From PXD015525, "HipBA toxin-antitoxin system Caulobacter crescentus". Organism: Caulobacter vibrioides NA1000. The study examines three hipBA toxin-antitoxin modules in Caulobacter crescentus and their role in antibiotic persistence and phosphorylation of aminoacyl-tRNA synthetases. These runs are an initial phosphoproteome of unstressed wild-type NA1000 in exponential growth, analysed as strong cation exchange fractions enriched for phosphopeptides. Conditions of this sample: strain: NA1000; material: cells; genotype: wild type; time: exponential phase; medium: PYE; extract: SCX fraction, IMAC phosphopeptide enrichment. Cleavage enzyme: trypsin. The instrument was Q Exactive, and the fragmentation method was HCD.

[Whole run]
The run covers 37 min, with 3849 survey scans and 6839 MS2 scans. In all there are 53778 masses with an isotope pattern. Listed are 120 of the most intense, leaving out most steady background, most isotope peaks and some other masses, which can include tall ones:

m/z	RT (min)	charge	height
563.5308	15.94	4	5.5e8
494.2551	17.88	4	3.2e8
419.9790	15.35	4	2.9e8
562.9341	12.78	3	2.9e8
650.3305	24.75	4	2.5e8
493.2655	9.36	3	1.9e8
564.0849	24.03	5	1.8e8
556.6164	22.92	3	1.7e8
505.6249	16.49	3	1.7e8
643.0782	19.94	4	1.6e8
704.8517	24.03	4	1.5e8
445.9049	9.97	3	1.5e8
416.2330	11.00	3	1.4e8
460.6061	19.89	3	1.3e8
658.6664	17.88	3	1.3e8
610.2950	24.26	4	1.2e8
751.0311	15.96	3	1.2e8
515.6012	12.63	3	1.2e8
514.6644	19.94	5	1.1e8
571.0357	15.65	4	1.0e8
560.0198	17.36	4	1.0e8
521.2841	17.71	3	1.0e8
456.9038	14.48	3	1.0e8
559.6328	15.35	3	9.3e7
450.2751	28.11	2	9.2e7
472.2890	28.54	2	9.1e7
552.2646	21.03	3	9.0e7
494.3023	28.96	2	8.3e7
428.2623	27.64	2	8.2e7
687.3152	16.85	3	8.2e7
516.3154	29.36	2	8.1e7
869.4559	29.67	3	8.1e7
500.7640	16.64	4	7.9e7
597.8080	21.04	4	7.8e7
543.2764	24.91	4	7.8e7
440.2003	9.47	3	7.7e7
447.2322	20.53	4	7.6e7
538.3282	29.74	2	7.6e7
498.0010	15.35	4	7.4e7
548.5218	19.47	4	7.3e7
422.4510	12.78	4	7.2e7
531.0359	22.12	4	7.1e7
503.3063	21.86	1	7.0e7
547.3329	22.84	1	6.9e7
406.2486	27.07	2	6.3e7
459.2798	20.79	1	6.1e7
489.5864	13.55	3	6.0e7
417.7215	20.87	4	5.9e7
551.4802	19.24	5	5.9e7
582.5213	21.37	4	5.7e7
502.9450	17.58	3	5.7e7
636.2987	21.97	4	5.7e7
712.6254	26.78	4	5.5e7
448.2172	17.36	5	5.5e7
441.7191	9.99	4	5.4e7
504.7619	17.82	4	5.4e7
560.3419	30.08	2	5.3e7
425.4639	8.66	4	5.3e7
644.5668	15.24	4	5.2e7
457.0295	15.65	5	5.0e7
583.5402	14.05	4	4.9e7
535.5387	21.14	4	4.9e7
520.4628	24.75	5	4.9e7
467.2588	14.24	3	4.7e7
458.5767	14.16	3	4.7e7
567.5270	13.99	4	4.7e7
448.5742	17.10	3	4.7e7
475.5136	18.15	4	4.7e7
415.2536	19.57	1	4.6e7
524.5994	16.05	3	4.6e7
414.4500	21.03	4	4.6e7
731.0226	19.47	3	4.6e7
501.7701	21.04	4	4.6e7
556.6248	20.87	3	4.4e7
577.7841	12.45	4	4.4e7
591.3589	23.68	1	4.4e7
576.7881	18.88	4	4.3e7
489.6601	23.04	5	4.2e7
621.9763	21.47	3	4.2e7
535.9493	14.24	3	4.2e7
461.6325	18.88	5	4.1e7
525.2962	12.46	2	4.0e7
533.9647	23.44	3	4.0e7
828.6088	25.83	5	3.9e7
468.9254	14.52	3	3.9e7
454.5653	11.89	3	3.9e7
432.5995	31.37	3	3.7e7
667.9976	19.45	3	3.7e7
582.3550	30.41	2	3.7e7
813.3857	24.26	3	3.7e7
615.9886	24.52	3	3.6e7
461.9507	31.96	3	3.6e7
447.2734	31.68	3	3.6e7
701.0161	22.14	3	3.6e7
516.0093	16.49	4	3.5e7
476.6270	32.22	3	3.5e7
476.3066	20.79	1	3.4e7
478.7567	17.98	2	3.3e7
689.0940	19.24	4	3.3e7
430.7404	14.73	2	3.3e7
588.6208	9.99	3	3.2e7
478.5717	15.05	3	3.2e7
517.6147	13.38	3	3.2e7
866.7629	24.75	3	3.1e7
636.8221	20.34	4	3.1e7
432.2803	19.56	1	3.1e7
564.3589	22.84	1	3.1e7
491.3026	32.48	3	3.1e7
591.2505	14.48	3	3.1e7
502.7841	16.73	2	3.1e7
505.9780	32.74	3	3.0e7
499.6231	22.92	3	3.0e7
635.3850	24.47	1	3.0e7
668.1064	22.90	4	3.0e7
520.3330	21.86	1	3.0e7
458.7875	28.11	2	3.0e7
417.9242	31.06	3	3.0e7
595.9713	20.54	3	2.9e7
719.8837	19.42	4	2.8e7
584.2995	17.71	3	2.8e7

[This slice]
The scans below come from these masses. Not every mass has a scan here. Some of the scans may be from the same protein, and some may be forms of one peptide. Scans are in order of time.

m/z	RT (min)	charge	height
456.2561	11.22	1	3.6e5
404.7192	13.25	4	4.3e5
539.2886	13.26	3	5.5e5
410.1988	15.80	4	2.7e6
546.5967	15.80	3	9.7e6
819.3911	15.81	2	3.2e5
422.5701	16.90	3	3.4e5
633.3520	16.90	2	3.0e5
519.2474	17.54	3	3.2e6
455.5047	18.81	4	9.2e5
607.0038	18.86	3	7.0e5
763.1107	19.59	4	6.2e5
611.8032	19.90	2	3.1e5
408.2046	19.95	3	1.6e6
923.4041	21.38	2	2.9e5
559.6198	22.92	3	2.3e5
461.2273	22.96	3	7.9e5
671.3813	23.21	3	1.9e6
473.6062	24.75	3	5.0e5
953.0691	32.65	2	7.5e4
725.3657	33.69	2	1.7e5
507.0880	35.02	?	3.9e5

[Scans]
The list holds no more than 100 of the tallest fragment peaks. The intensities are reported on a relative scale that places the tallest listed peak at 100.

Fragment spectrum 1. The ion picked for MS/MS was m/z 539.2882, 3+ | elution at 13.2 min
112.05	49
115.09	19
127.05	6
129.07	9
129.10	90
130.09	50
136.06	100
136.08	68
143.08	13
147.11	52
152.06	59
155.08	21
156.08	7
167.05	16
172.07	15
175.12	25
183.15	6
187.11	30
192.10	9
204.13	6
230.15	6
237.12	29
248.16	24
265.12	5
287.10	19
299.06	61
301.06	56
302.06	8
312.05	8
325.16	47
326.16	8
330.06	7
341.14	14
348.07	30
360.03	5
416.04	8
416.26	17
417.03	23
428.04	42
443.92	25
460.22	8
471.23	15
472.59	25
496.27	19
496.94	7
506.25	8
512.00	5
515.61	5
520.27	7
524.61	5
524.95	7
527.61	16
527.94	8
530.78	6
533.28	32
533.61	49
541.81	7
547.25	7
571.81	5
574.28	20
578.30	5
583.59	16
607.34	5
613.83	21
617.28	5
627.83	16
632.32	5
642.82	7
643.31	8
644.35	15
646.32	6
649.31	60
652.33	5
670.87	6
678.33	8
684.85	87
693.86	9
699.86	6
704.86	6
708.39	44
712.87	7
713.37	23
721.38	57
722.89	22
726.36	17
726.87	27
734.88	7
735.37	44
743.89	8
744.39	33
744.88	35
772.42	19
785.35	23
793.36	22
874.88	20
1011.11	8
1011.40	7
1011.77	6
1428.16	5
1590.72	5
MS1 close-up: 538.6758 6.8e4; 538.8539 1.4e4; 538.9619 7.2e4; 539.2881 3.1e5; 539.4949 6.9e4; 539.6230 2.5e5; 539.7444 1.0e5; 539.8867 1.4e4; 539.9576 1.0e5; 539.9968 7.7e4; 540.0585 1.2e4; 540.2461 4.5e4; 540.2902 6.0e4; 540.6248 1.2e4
Assignments: 129.10: y1-H2O, 130.09: y1-NH3, 147.11: y1, 172.07: b2, 230.15: y2-H2O, 248.16: y2, 287.10: b3, 416.26: y7 2+, 443.92: y12 3+, 471.23: b9 2+, 533.28: parent-H2O 3+, 533.61: parent-NH3 3+, 571.81: y10-NH3 2+, 607.34: y11-NH3 2+, 627.83: b12 2+, 684.85: b13 2+, 722.89: y13 2+, 726.36: b14-H2O 2+, 726.87: b14-NH3 2+, 735.37: b14 2+, 785.35: b8
Peptide call: GNDVARGDRLTVNTK (99%)
Protein: OstA-like protein (CCNA_03715, A0A0H3CDU2)

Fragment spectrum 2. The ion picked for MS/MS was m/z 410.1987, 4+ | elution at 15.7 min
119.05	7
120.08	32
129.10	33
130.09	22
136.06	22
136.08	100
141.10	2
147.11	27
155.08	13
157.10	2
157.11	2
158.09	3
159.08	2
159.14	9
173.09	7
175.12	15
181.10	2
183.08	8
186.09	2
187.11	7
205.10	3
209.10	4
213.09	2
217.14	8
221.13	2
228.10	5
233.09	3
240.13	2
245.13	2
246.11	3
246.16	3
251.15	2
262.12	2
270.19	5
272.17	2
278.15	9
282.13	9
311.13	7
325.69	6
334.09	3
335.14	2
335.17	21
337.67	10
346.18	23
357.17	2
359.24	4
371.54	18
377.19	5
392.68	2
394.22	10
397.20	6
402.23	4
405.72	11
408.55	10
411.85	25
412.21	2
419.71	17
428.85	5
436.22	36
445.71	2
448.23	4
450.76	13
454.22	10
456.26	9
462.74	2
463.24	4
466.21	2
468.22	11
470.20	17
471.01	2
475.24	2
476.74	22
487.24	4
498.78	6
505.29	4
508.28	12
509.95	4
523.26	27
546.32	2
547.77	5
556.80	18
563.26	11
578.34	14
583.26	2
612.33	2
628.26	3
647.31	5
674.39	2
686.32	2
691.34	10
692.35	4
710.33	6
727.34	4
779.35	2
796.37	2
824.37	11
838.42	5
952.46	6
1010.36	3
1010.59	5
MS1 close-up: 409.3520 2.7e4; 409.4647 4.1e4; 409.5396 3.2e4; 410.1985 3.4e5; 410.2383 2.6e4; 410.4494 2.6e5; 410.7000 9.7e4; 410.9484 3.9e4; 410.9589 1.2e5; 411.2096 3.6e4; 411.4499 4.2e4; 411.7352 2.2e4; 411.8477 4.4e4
Assignments: 120.08: imm(F), 129.10: y1-H2O, 130.09: y1-NH3, 136.08: imm(Y), 147.11: y1, 159.08: internal TG, 209.10: internal AH, 228.10: internal STG-H2O, 240.13: internal PAA, 246.11: internal STG, 262.12: internal FN, 278.15: y2, 335.17: y3, 337.67: b7-NH3 2+, 346.18: b7 2+, 377.19: internal PAAH, 419.71: b8 2+, 436.22: y4, 448.23: internal PAAHA, 468.22: b9-NH3 2+, 476.74: b9 2+, 523.26: y5, 563.26: internal PAAHAD, 686.32: y6, 838.42: b8, 952.46: b9
Peptide call: KPAAHADFNYSTGMK (99%)
Protein: Cytochrome c2 (CCNA_03030, A0A0H3CC26)

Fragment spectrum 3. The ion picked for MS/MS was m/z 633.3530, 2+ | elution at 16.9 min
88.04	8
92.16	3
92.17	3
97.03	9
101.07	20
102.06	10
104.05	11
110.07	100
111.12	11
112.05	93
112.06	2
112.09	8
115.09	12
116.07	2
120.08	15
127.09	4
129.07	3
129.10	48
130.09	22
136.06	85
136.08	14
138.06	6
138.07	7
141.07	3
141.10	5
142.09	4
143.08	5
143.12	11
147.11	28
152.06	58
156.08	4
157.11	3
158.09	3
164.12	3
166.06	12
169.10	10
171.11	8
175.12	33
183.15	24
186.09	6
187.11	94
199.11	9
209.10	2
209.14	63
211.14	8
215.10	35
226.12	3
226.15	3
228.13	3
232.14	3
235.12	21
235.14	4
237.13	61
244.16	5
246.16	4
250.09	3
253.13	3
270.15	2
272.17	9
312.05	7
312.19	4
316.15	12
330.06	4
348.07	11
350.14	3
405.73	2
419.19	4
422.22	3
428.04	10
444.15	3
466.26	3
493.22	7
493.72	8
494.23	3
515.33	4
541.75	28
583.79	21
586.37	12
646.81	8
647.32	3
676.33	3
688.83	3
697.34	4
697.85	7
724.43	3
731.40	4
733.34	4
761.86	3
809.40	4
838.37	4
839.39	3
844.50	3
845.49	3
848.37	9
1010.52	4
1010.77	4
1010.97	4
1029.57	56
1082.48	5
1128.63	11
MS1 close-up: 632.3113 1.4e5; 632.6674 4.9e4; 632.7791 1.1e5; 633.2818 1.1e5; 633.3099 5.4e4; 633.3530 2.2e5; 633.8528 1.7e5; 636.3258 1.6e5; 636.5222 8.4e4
Assignments: 101.07: imm(Q), 102.06: imm(E), 110.07: imm(H), 112.09: imm(R-NH3), 157.11: y1-H2O, 158.09: y1-NH3, 175.12: y1, 209.14: a2, 237.13: b2, 422.22: b4, 647.32: b6-NH3, 731.40: y7, 844.50: y8, 1029.57: y10, 1128.63: y11
Peptide call: HVGQIETAAALR (90%)
Protein: Histidine ammonia-lyase (hutH, B8H2S1)

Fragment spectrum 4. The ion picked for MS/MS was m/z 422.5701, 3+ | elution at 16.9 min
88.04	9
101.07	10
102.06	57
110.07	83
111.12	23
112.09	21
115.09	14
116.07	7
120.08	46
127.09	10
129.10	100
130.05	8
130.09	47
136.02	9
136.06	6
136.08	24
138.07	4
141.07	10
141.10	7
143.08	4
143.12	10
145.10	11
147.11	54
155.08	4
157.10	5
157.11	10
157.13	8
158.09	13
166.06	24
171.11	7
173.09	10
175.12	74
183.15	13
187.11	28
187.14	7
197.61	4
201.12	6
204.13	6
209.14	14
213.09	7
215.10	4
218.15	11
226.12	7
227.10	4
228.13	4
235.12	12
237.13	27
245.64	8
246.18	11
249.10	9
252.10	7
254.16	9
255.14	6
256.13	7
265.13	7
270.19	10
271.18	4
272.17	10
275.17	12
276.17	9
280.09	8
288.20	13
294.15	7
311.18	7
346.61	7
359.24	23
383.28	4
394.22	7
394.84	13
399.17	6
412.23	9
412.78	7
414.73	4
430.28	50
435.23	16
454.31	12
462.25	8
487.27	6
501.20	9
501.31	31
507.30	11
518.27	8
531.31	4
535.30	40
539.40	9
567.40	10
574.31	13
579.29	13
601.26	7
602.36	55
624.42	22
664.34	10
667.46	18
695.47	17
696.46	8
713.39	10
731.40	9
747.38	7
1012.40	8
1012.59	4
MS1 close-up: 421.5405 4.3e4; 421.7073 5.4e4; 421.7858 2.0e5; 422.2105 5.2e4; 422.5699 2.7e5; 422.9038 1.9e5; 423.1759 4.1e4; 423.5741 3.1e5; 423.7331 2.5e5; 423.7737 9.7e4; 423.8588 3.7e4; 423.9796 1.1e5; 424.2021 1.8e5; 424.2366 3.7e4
The same neutral mass as scan 3, at another charge and at about the same time. Recurring here: scan 3's b2, y1 and y7.
Assignments: 101.07: imm(Q), 102.06: imm(E), 110.07: imm(H), 112.09: imm(R-NH3), 157.11: y1-H2O, 158.09: y1-NH3, 175.12: y1, 209.14: a2, 237.13: b2, 271.18: y2-NH3, 288.20: y2, 294.15: b3, 359.24: y3, 430.28: y4, 501.31: y5, 507.30: a5, 518.27: b5-NH3, 535.30: b5, 602.36: y6, 664.34: b6, 713.39: y7-H2O, 731.40: y7, 747.38: b7-H2O
Peptide call: HVGQIETAAALR (99%)
Protein: Histidine ammonia-lyase (hutH, B8H2S1)
Likely also present: RLLAIGAK [z=2] - 147.11: y1, 218.15: y2, 270.19: b2, 275.17: y3, 383.28: b3, 454.31: b4, 567.40: b5, 624.42: b6

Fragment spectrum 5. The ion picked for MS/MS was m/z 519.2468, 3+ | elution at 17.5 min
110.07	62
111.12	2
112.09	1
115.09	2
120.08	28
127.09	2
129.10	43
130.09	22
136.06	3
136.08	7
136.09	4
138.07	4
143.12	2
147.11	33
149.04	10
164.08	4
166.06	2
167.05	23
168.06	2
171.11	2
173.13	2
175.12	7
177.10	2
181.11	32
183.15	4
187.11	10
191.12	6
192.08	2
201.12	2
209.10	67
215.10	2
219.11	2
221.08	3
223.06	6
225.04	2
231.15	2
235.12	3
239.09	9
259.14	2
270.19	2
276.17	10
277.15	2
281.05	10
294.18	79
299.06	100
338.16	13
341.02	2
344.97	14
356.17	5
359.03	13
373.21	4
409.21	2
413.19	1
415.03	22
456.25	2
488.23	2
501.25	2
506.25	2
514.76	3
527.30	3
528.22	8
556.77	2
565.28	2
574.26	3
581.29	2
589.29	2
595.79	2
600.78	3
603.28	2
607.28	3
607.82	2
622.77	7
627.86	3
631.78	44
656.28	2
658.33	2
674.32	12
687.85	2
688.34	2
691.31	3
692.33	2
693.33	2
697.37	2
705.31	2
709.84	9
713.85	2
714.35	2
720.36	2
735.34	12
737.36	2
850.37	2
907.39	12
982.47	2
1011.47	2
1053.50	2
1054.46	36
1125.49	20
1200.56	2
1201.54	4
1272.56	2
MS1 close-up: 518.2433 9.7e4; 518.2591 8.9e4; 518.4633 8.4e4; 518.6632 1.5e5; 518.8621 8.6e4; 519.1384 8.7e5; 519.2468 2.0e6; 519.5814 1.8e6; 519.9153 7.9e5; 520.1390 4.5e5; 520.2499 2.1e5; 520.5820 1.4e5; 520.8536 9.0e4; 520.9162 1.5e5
Assignments: 110.07: imm(H), 112.09: imm(R-NH3), 120.08: imm(F), 129.10: y1-H2O, 130.09: y1-NH3, 136.08: imm(Y), 147.11: y1, 181.11: a2, 191.12: internal AF-CO, 209.10: b2, 219.11: internal AF, 276.17: y2-H2O, 277.15: y2-NH3, 294.18: y2, 338.16: b3-H2O, 356.17: b3, 409.21: y3, 413.19: b4, 488.23: b8 2+, 506.25: y8-NH3 2+, 514.76: y8 2+, 528.22: b5, 574.26: b10 2+, 581.29: y5, 600.78: y10 2+, 622.77: b11-H2O 2+, 631.78: b11 2+, 656.28: b6, 674.32: y11 2+, 705.31: b12 2+, 709.84: y12 2+, 720.36: y6-NH3, 1200.56: y10
Peptide call: HAFGDQYRATDFK (99%)
Protein: Isocitrate dehydrogenase [NADP] (CCNA_02607, A0A0H3C9I5)

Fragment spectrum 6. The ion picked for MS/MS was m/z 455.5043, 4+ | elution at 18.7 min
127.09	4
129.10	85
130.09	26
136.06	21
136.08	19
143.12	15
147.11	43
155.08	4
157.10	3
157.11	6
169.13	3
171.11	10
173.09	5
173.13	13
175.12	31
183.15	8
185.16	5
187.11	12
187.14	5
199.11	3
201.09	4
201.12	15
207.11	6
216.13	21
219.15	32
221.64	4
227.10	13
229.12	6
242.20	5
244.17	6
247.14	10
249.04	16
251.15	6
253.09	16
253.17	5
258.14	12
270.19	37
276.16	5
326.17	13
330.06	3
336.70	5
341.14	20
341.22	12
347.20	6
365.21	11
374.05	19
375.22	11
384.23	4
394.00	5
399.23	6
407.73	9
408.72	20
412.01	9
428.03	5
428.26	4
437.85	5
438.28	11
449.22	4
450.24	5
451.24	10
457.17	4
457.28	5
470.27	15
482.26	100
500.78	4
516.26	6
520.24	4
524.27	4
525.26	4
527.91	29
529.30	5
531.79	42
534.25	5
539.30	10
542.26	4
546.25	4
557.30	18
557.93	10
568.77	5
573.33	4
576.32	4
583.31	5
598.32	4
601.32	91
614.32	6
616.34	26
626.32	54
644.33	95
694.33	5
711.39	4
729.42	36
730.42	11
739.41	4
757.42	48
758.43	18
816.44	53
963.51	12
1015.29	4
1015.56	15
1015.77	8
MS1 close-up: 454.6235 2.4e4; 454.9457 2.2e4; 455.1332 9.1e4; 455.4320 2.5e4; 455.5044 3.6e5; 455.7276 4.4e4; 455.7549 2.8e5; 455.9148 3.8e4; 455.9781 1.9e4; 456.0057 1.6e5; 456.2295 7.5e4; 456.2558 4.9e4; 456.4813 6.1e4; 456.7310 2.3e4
Assignments: 127.09: b2-NH3 2+, 129.10: y1-H2O, 130.09: y1-NH3, 147.11: y1, 173.09: internal EA-CO, 173.13: internal SI-CO, 199.11: internal PE-CO, 201.09: internal EA, 201.12: internal SI, 216.13: internal SK, 219.15: internal VF-CO, 227.10: internal PE, 229.12: internal EV, 242.20: a2, 247.14: internal VF, 253.17: b2-NH3, 258.14: y2-H2O, 270.19: b2, 326.17: internal PEV, 365.21: y6 2+, 375.22: y3, 399.23: b3, 408.72: y7 2+, 451.24: parent-NH3 4+, 470.27: b4, 482.26: y8 2+, 529.30: a5, 531.79: y9 2+, 539.30: b5-H2O, 557.30: b5, 583.31: y5-H2O, 601.32: y5, 616.34: a6, 626.32: b6-H2O, 644.33: b6, 729.42: a7, 739.41: b7-H2O, 757.42: b7, 816.44: y7, 963.51: y8
Peptide call: LREASSIVFSKPEVEK (99%)
Protein: Cytochrome c2 (CCNA_03030, A0A0H3CC26)

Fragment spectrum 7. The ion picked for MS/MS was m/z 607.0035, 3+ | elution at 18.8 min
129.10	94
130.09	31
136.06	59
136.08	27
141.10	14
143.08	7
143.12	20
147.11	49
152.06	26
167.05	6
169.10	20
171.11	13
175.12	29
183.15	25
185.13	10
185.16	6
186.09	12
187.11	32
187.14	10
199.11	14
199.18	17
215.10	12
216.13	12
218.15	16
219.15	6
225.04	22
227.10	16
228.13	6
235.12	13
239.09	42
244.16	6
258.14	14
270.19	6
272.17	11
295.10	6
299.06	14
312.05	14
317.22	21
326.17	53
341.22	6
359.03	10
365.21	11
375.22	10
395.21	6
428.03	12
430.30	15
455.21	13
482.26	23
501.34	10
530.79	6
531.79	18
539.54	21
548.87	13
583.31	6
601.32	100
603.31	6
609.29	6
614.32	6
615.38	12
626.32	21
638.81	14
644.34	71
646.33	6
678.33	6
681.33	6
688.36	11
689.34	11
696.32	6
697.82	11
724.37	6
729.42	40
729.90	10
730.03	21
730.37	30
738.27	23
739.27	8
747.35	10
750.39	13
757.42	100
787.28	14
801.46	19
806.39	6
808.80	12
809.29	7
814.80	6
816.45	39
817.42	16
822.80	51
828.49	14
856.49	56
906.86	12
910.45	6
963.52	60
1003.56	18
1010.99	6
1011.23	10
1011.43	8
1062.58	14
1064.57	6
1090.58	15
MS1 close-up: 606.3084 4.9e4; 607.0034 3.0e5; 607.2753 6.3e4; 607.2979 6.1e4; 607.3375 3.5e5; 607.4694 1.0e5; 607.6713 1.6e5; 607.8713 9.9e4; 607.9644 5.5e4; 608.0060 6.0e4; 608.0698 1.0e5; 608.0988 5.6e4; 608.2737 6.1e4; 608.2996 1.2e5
The same neutral mass as scan 6, at another charge and at about the same time. Shared peaks include that scan's y1, y3, y5, y6 2+, y7, y8, y8 2+ and y9 2+.
Assignments: 129.10: y1-H2O, 130.09: y1-NH3, 147.11: y1, 258.14: y2-H2O, 270.19: b2, 326.17: internal PEV, 365.21: y6 2+, 375.22: y3, 455.21: internal PEVE, 482.26: y8 2+, 531.79: y9 2+, 583.31: y5-H2O, 601.32: y5, 626.32: b6-H2O, 644.34: b6, 729.42: y6, 757.42: b7, 816.45: y7, 828.49: a8, 856.49: b8, 963.52: y8, 1003.56: b9, 1062.58: y9, 1090.58: b10
Peptide call: LREASSIVFSKPEVEK (99%)
Protein: Cytochrome c2 (CCNA_03030, A0A0H3CC26)

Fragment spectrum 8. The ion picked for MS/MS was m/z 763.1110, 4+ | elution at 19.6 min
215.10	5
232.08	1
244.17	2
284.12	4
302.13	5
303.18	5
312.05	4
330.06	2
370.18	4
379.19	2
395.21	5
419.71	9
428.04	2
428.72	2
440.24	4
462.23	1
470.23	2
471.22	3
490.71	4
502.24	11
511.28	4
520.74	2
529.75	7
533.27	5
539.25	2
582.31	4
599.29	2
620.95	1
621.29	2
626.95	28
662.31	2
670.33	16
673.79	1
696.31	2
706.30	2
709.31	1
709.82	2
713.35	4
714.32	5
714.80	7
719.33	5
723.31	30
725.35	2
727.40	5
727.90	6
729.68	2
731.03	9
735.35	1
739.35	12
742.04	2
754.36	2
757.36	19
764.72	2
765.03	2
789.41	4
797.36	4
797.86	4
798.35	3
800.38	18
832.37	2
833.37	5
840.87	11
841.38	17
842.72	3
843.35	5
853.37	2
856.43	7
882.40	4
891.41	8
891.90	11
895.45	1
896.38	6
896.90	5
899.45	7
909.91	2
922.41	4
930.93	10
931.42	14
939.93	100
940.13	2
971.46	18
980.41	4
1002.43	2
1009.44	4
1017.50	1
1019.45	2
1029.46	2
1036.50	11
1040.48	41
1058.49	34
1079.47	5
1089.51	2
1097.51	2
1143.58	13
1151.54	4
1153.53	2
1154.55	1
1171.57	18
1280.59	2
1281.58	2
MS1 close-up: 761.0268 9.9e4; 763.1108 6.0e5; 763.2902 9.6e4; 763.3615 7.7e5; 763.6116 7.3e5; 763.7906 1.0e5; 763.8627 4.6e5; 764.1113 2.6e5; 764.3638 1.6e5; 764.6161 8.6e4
Assignments: 215.10: internal VD, 284.12: internal SVD-H2O, 302.13: internal SVD, 303.18: y3, 370.18: b7-H2O 2+, 379.19: b7 2+, 419.71: b8-H2O 2+, 428.72: b8 2+, 440.24: y4, 470.23: y13 3+, 471.22: internal PTSAN, 502.24: b4, 511.28: y5, 520.74: b10-H2O 2+, 529.75: b10 2+, 582.31: y6, 599.29: b5, 626.95: y18 3+, 670.33: b6, 696.31: y13-NH3 2+, 713.35: y7, 735.35: y28 4+, 739.35: b7-H2O, 757.36: b7, 765.03: y22 3+, 797.36: y15 2+, 797.86: y15 2+ 13C, 800.38: y8, 832.37: y16-NH3 2+, 840.87: y16 2+, 841.38: y16 2+ 13C, 856.43: b8, 882.40: y17-H2O 2+, 891.41: y17 2+, 899.45: y9, 930.93: y18-H2O 2+, 931.42: y18-NH3 2+, 939.93: y18 2+, 971.46: b9, 1036.50: y10, 1040.48: b10-H2O, 1058.49: b10, 1097.51: y21 2+, 1143.58: a11, 1151.54: y11, 1154.55: b11-NH3, 1171.57: b11, 1280.59: y12
Peptide call: [-17.0265]-QRAYPASVDSIPTSANQEDHVSMAAHGAR (99%)
Protein: Histidine ammonia-lyase (hutH, B8H2S1)

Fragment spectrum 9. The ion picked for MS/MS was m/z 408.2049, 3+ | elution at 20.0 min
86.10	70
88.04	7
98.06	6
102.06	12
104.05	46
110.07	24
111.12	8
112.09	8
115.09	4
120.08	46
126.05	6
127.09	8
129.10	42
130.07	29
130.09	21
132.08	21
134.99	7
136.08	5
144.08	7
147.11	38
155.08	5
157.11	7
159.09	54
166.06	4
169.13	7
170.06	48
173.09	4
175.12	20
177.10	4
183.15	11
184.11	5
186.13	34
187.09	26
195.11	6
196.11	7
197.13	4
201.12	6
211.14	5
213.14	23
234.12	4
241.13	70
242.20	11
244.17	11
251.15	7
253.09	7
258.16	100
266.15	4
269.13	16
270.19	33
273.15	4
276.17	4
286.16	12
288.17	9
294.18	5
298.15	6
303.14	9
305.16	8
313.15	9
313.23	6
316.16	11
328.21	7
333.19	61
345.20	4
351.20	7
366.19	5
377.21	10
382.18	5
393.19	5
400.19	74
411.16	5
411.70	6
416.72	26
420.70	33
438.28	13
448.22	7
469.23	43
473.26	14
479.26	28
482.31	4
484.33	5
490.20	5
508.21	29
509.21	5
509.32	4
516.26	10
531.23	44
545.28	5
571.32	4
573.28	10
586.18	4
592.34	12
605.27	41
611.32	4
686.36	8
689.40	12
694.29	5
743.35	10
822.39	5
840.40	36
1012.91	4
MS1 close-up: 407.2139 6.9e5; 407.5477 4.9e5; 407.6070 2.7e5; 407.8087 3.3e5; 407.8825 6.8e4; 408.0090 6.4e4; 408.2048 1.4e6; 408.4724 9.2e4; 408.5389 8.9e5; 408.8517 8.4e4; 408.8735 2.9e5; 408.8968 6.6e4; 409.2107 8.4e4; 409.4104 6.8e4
Assignments: 88.04: imm(D), 110.07: imm(H), 129.10: y1-H2O, 130.09: y1-NH3, 147.11: y1, 159.09: imm(W), 258.16: a2, 286.16: b2, 313.15: y8 3+, 316.16: y2-NH3, 333.19: y2, 393.19: internal PGTH, 411.16: internal GTHD, 411.70: y7-H2O 2+, 420.70: y7 2+, 448.22: y3, 469.23: y8 2+, 508.21: internal PGTHD, 605.27: internal PPGTHD, 694.29: internal PGTHDW, 743.35: y6, 822.39: y7-H2O, 840.40: y7
Peptide call: WVPPGTHDWK (99%)
Protein: Ubiquinone biosynthesis O-methyltransferase (ubiG, B8H209)
Likely also present: RGADMPLGAGFK [z=3] - 294.18: y2, 351.20: y3, 400.19: b4, 479.26: y5, 531.23: b5, 592.34: y6, 689.40: y7

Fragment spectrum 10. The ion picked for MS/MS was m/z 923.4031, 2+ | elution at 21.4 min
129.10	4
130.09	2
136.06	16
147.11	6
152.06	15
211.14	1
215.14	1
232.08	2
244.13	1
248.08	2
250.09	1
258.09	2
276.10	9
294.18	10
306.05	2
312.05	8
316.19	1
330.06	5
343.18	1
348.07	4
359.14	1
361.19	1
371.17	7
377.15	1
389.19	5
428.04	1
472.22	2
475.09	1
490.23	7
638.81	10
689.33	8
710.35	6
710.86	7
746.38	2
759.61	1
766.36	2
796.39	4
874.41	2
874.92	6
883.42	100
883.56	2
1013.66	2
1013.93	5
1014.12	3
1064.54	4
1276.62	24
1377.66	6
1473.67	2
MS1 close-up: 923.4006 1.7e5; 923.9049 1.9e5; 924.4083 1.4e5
Assignments: 129.10: y1-H2O, 130.09: y1-NH3, 147.11: y1, 258.09: b3-H2O, 276.10: b3, 294.18: y2, 361.19: a4, 371.17: b4-H2O, 389.19: b4, 472.22: b5-H3PO4, 638.81: y10 2+, 1064.54: y8, 1276.62: y10
Peptide call: CATIT[+79.9663]PDEQRVEEFK (55%) / CAT[+79.9663]ITPDEQRVEEFK (25%)
Protein: Isocitrate dehydrogenase [NADP] (CCNA_02607, A0A0H3C9I5)

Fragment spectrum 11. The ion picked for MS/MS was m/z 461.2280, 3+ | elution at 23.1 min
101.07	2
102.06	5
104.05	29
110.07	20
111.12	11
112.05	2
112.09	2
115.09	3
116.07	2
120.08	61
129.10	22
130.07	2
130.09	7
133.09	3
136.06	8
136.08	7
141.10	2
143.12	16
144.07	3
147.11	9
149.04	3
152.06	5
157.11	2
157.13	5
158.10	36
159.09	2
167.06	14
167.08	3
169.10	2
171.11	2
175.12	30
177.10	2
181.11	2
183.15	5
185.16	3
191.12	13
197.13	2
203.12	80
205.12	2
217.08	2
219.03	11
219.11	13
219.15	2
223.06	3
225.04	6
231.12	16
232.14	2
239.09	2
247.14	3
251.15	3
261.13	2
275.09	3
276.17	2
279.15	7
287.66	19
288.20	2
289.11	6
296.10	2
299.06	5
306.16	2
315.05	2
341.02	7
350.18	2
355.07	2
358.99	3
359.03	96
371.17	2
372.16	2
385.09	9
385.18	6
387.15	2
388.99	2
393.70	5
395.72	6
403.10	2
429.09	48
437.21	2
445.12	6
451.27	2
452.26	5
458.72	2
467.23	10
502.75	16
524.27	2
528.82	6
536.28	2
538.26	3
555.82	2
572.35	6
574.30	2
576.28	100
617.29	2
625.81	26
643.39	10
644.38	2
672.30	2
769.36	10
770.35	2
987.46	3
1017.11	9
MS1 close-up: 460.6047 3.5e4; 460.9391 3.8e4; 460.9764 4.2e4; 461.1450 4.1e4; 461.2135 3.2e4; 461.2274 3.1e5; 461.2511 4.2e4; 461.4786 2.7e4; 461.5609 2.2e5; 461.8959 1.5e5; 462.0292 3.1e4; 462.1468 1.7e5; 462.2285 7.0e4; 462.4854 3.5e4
Assignments: 102.06: imm(E), 104.05: imm(M), 112.09: imm(R-NH3), 120.08: imm(F), 157.11: y1-H2O, 175.12: y1, 191.12: internal FA-CO, 203.12: a2, 219.11: internal FA, 219.15: internal VF-CO, 231.12: b2, 247.14: internal VF, 279.15: y4-NH3 2+, 287.66: y4 2+, 385.18: y6-NH3 2+, 393.70: y6 2+, 458.72: y7-NH3 2+, 467.23: y7 2+, 502.75: y8 2+, 574.30: y4, 576.28: y9 2+, 625.81: y10 2+, 672.30: y5-NH3, 769.36: y6-NH3, 987.46: y8-NH3
Peptide call: MVFAFPDRNER (99%)
Protein: Alkyl sulfatase (CCNA_01609, A0A0H3C9V8)

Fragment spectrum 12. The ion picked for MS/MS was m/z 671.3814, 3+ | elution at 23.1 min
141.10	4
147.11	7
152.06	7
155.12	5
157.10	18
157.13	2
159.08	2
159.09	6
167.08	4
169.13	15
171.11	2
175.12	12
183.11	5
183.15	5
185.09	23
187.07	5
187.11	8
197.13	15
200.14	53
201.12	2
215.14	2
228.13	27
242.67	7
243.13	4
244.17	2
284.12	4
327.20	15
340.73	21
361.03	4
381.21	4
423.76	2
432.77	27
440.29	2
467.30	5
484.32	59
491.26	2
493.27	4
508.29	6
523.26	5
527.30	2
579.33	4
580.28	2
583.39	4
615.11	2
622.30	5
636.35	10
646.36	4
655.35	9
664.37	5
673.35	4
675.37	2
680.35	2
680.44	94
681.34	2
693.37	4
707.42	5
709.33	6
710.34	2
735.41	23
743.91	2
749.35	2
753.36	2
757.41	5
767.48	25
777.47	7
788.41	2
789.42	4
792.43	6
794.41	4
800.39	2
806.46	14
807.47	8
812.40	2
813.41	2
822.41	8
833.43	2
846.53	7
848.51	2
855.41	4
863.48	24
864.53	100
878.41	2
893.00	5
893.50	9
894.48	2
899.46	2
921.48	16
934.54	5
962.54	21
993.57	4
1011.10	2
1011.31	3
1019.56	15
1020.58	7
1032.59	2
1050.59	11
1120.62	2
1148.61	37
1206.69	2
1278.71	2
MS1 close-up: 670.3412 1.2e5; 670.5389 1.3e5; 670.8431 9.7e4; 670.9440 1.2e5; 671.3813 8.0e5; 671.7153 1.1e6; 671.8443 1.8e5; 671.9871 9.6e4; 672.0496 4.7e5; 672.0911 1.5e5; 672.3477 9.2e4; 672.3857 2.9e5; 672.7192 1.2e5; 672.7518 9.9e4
Assignments: 157.10: internal GV, 159.08: internal GE-CO, 167.08: internal PS-H2O, 169.13: internal PV-CO, 175.12: y1, 183.11: internal LS-H2O, 185.09: internal PS, 187.07: internal GE, 197.13: internal PV, 200.14: a2, 201.12: internal LS, 228.13: b2, 242.67: y4 2+, 284.12: internal GEP, 327.20: b3, 340.73: y6 2+, 381.21: internal PSPV, 423.76: y8-H2O 2+, 432.77: y8 2+, 440.29: b4, 467.30: y4-NH3, 484.32: y4, 583.39: y5, 646.36: b6-H2O, 664.37: b6, 680.44: y6, 707.42: a7, 735.41: b7, 767.48: y7, 789.42: b8-NH3, 806.46: b8, 863.48: b9, 864.53: y8, 893.00: y18 2+, 893.50: y18 2+ 13C, 934.54: a10, 962.54: b10, 993.57: y9, 1019.56: b11, 1032.59: y10-H2O, 1050.59: y10, 1148.61: b12, 1206.69: y12
Peptide call: NIVLSHAAGVGEPSPVPVIR (99%)
Protein: Histidine ammonia-lyase (hutH, B8H2S1)

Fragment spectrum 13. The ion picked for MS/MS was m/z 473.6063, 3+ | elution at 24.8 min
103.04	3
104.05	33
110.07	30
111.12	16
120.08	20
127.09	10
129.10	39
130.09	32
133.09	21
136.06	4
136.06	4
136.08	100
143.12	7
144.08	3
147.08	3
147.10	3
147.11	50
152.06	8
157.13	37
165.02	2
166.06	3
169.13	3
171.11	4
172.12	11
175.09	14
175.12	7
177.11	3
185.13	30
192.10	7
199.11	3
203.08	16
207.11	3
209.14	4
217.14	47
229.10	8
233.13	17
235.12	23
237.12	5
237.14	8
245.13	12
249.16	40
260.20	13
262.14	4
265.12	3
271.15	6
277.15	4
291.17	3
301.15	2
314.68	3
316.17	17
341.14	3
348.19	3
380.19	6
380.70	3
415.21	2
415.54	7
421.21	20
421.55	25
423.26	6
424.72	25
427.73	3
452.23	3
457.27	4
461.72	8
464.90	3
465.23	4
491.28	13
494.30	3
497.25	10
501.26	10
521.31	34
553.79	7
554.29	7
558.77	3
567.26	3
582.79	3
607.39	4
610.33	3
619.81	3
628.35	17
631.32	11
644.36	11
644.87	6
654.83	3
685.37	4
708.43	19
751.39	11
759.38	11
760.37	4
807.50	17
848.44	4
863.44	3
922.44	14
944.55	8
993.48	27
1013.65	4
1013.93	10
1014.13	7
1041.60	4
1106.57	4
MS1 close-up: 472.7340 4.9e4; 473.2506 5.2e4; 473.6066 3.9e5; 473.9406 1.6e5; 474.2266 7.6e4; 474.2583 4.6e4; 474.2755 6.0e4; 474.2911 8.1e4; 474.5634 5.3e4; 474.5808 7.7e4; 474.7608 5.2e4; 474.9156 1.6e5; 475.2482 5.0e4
Assignments: 110.07: imm(H), 129.10: y1-H2O, 130.09: y1-NH3, 136.08: imm(Y), 147.11: y1, 249.16: a2, 260.20: y2, 277.15: b2, 348.19: internal LAY, 423.26: y3, 494.30: y4, 521.31: y9 2+, 607.39: y5, 644.36: y11-H2O 2+, 708.43: y6, 807.50: y7, 944.55: y8, 1041.60: y9
Peptide call: LYTPHVTLAYLK (99%)
Protein: RNA 2',3'-cyclic phosphodiesterase (CCNA_03776, A0A0H3CE05)
Likely also present: IAMIAYMHSLGSK [z=3] - 185.13: b2, 291.17: y3, 316.17: b3, 491.28: y5, 759.38: y7, 922.44: y8, 993.48: y9, 1106.57: y10

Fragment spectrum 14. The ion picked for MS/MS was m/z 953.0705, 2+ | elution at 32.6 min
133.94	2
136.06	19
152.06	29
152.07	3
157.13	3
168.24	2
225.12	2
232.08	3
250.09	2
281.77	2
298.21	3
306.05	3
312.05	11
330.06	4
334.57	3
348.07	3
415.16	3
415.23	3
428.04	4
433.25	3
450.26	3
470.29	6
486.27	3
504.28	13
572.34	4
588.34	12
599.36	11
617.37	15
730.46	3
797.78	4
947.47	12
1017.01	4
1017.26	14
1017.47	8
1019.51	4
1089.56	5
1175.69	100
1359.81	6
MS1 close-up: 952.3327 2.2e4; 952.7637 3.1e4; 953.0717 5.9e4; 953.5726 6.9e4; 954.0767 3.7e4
Assignments: 298.21: internal IAI, 415.23: b4-H2O, 433.25: b4, 588.34: y11 2+, 599.36: b6-H2O, 617.37: b6, 730.46: b7, 1175.69: y11, 1359.81: y13
Peptide call: LFTAIAIPPQIGQGLLPR (60%)
Protein: RNA 2',3'-cyclic phosphodiesterase (CCNA_03776, A0A0H3CE05), if the peptide is right

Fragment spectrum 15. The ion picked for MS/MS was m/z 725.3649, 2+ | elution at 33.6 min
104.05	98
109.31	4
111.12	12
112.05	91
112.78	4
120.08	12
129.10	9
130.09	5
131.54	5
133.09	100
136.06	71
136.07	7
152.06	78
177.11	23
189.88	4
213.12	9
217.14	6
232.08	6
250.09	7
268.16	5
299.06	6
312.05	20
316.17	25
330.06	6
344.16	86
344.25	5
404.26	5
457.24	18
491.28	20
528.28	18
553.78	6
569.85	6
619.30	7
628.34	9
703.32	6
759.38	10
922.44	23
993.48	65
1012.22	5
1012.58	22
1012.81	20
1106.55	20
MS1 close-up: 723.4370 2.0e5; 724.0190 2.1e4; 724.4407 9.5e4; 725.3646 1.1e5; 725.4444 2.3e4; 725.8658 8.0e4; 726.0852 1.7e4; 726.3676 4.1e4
Assignments: 104.05: imm(M), 129.10: y1-H2O, 130.09: y1-NH3, 136.07: imm(Y), 213.12: b2, 316.17: a3, 344.16: b3, 404.26: y4, 457.24: b4, 491.28: y5, 528.28: b5, 553.78: y10 2+, 619.30: y11 2+, 628.34: y6, 759.38: y7, 922.44: y8, 993.48: y9, 1106.55: y10
Peptide call: [+27.9949]-IAMIAYMHSLGSK (85%)
Protein: Cytochrome c2 (CCNA_03030, A0A0H3CC26)

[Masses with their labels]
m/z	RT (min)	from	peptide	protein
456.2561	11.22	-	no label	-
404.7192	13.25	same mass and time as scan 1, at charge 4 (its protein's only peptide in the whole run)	GNDVARGDRLTVNTK	OstA-like protein (A0A0H3CDU2) (rests on one peptide)
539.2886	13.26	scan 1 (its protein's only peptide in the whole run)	GNDVARGDRLTVNTK	OstA-like protein (A0A0H3CDU2) (rests on one peptide)
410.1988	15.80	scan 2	KPAAHADFNYSTGMK	Cytochrome c2 (A0A0H3CC26)
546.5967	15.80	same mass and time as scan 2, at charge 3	KPAAHADFNYSTGMK	Cytochrome c2 (A0A0H3CC26)
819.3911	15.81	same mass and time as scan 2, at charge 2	KPAAHADFNYSTGMK	Cytochrome c2 (A0A0H3CC26)
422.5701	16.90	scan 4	HVGQIETAAALR	hutH
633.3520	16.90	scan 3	HVGQIETAAALR	hutH
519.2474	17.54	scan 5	HAFGDQYRATDFK	Isocitrate dehydrogenase [NADP] (A0A0H3C9I5)
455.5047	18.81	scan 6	LREASSIVFSKPEVEK	Cytochrome c2 (A0A0H3CC26)
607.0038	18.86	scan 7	LREASSIVFSKPEVEK	Cytochrome c2 (A0A0H3CC26)
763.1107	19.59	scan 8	[-17.0265]-QRAYPASVDSIPTSANQEDHVSMAAHGAR	hutH
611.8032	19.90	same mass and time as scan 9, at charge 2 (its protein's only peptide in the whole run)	WVPPGTHDWK	ubiG (rests on one peptide)
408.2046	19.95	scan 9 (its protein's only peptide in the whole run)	WVPPGTHDWK	ubiG (rests on one peptide)
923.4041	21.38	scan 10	CATIT[+79.9663]PDEQRVEEFK (site uncertain)	Isocitrate dehydrogenase [NADP] (A0A0H3C9I5)
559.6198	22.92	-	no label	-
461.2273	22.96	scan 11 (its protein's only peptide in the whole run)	MVFAFPDRNER	Alkyl sulfatase (A0A0H3C9V8) (rests on one peptide)
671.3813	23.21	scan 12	NIVLSHAAGVGEPSPVPVIR	hutH
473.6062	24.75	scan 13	LYTPHVTLAYLK	RNA 2',3'-cyclic phosphodiesterase (A0A0H3CE05)
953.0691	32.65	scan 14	LFTAIAIPPQIGQGLLPR (uncertain)	RNA 2',3'-cyclic phosphodiesterase (A0A0H3CE05), if the peptide is right
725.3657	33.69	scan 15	[+27.9949]-IAMIAYMHSLGSK	Cytochrome c2 (A0A0H3CC26)
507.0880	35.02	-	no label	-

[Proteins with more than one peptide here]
- Scans 2, 6, 7 and 15: 3 peptides of Cytochrome c2 (CCNA_03030, A0A0H3CC26). These scans cover residues 23-38, 106-120 and 162-174 of its 228 residues.
- Scans 3, 4, 8 and 12: 3 peptides of Histidine ammonia-lyase (hutH, B8H2S1). These scans cover residues 82-101, 250-261 and 401-429 of its 513 residues.
- Scans 5 and 10: 2 peptides of Isocitrate dehydrogenase [NADP] (CCNA_02607, A0A0H3C9I5). These scans cover residues 73-87 and 133-145 of its 403 residues.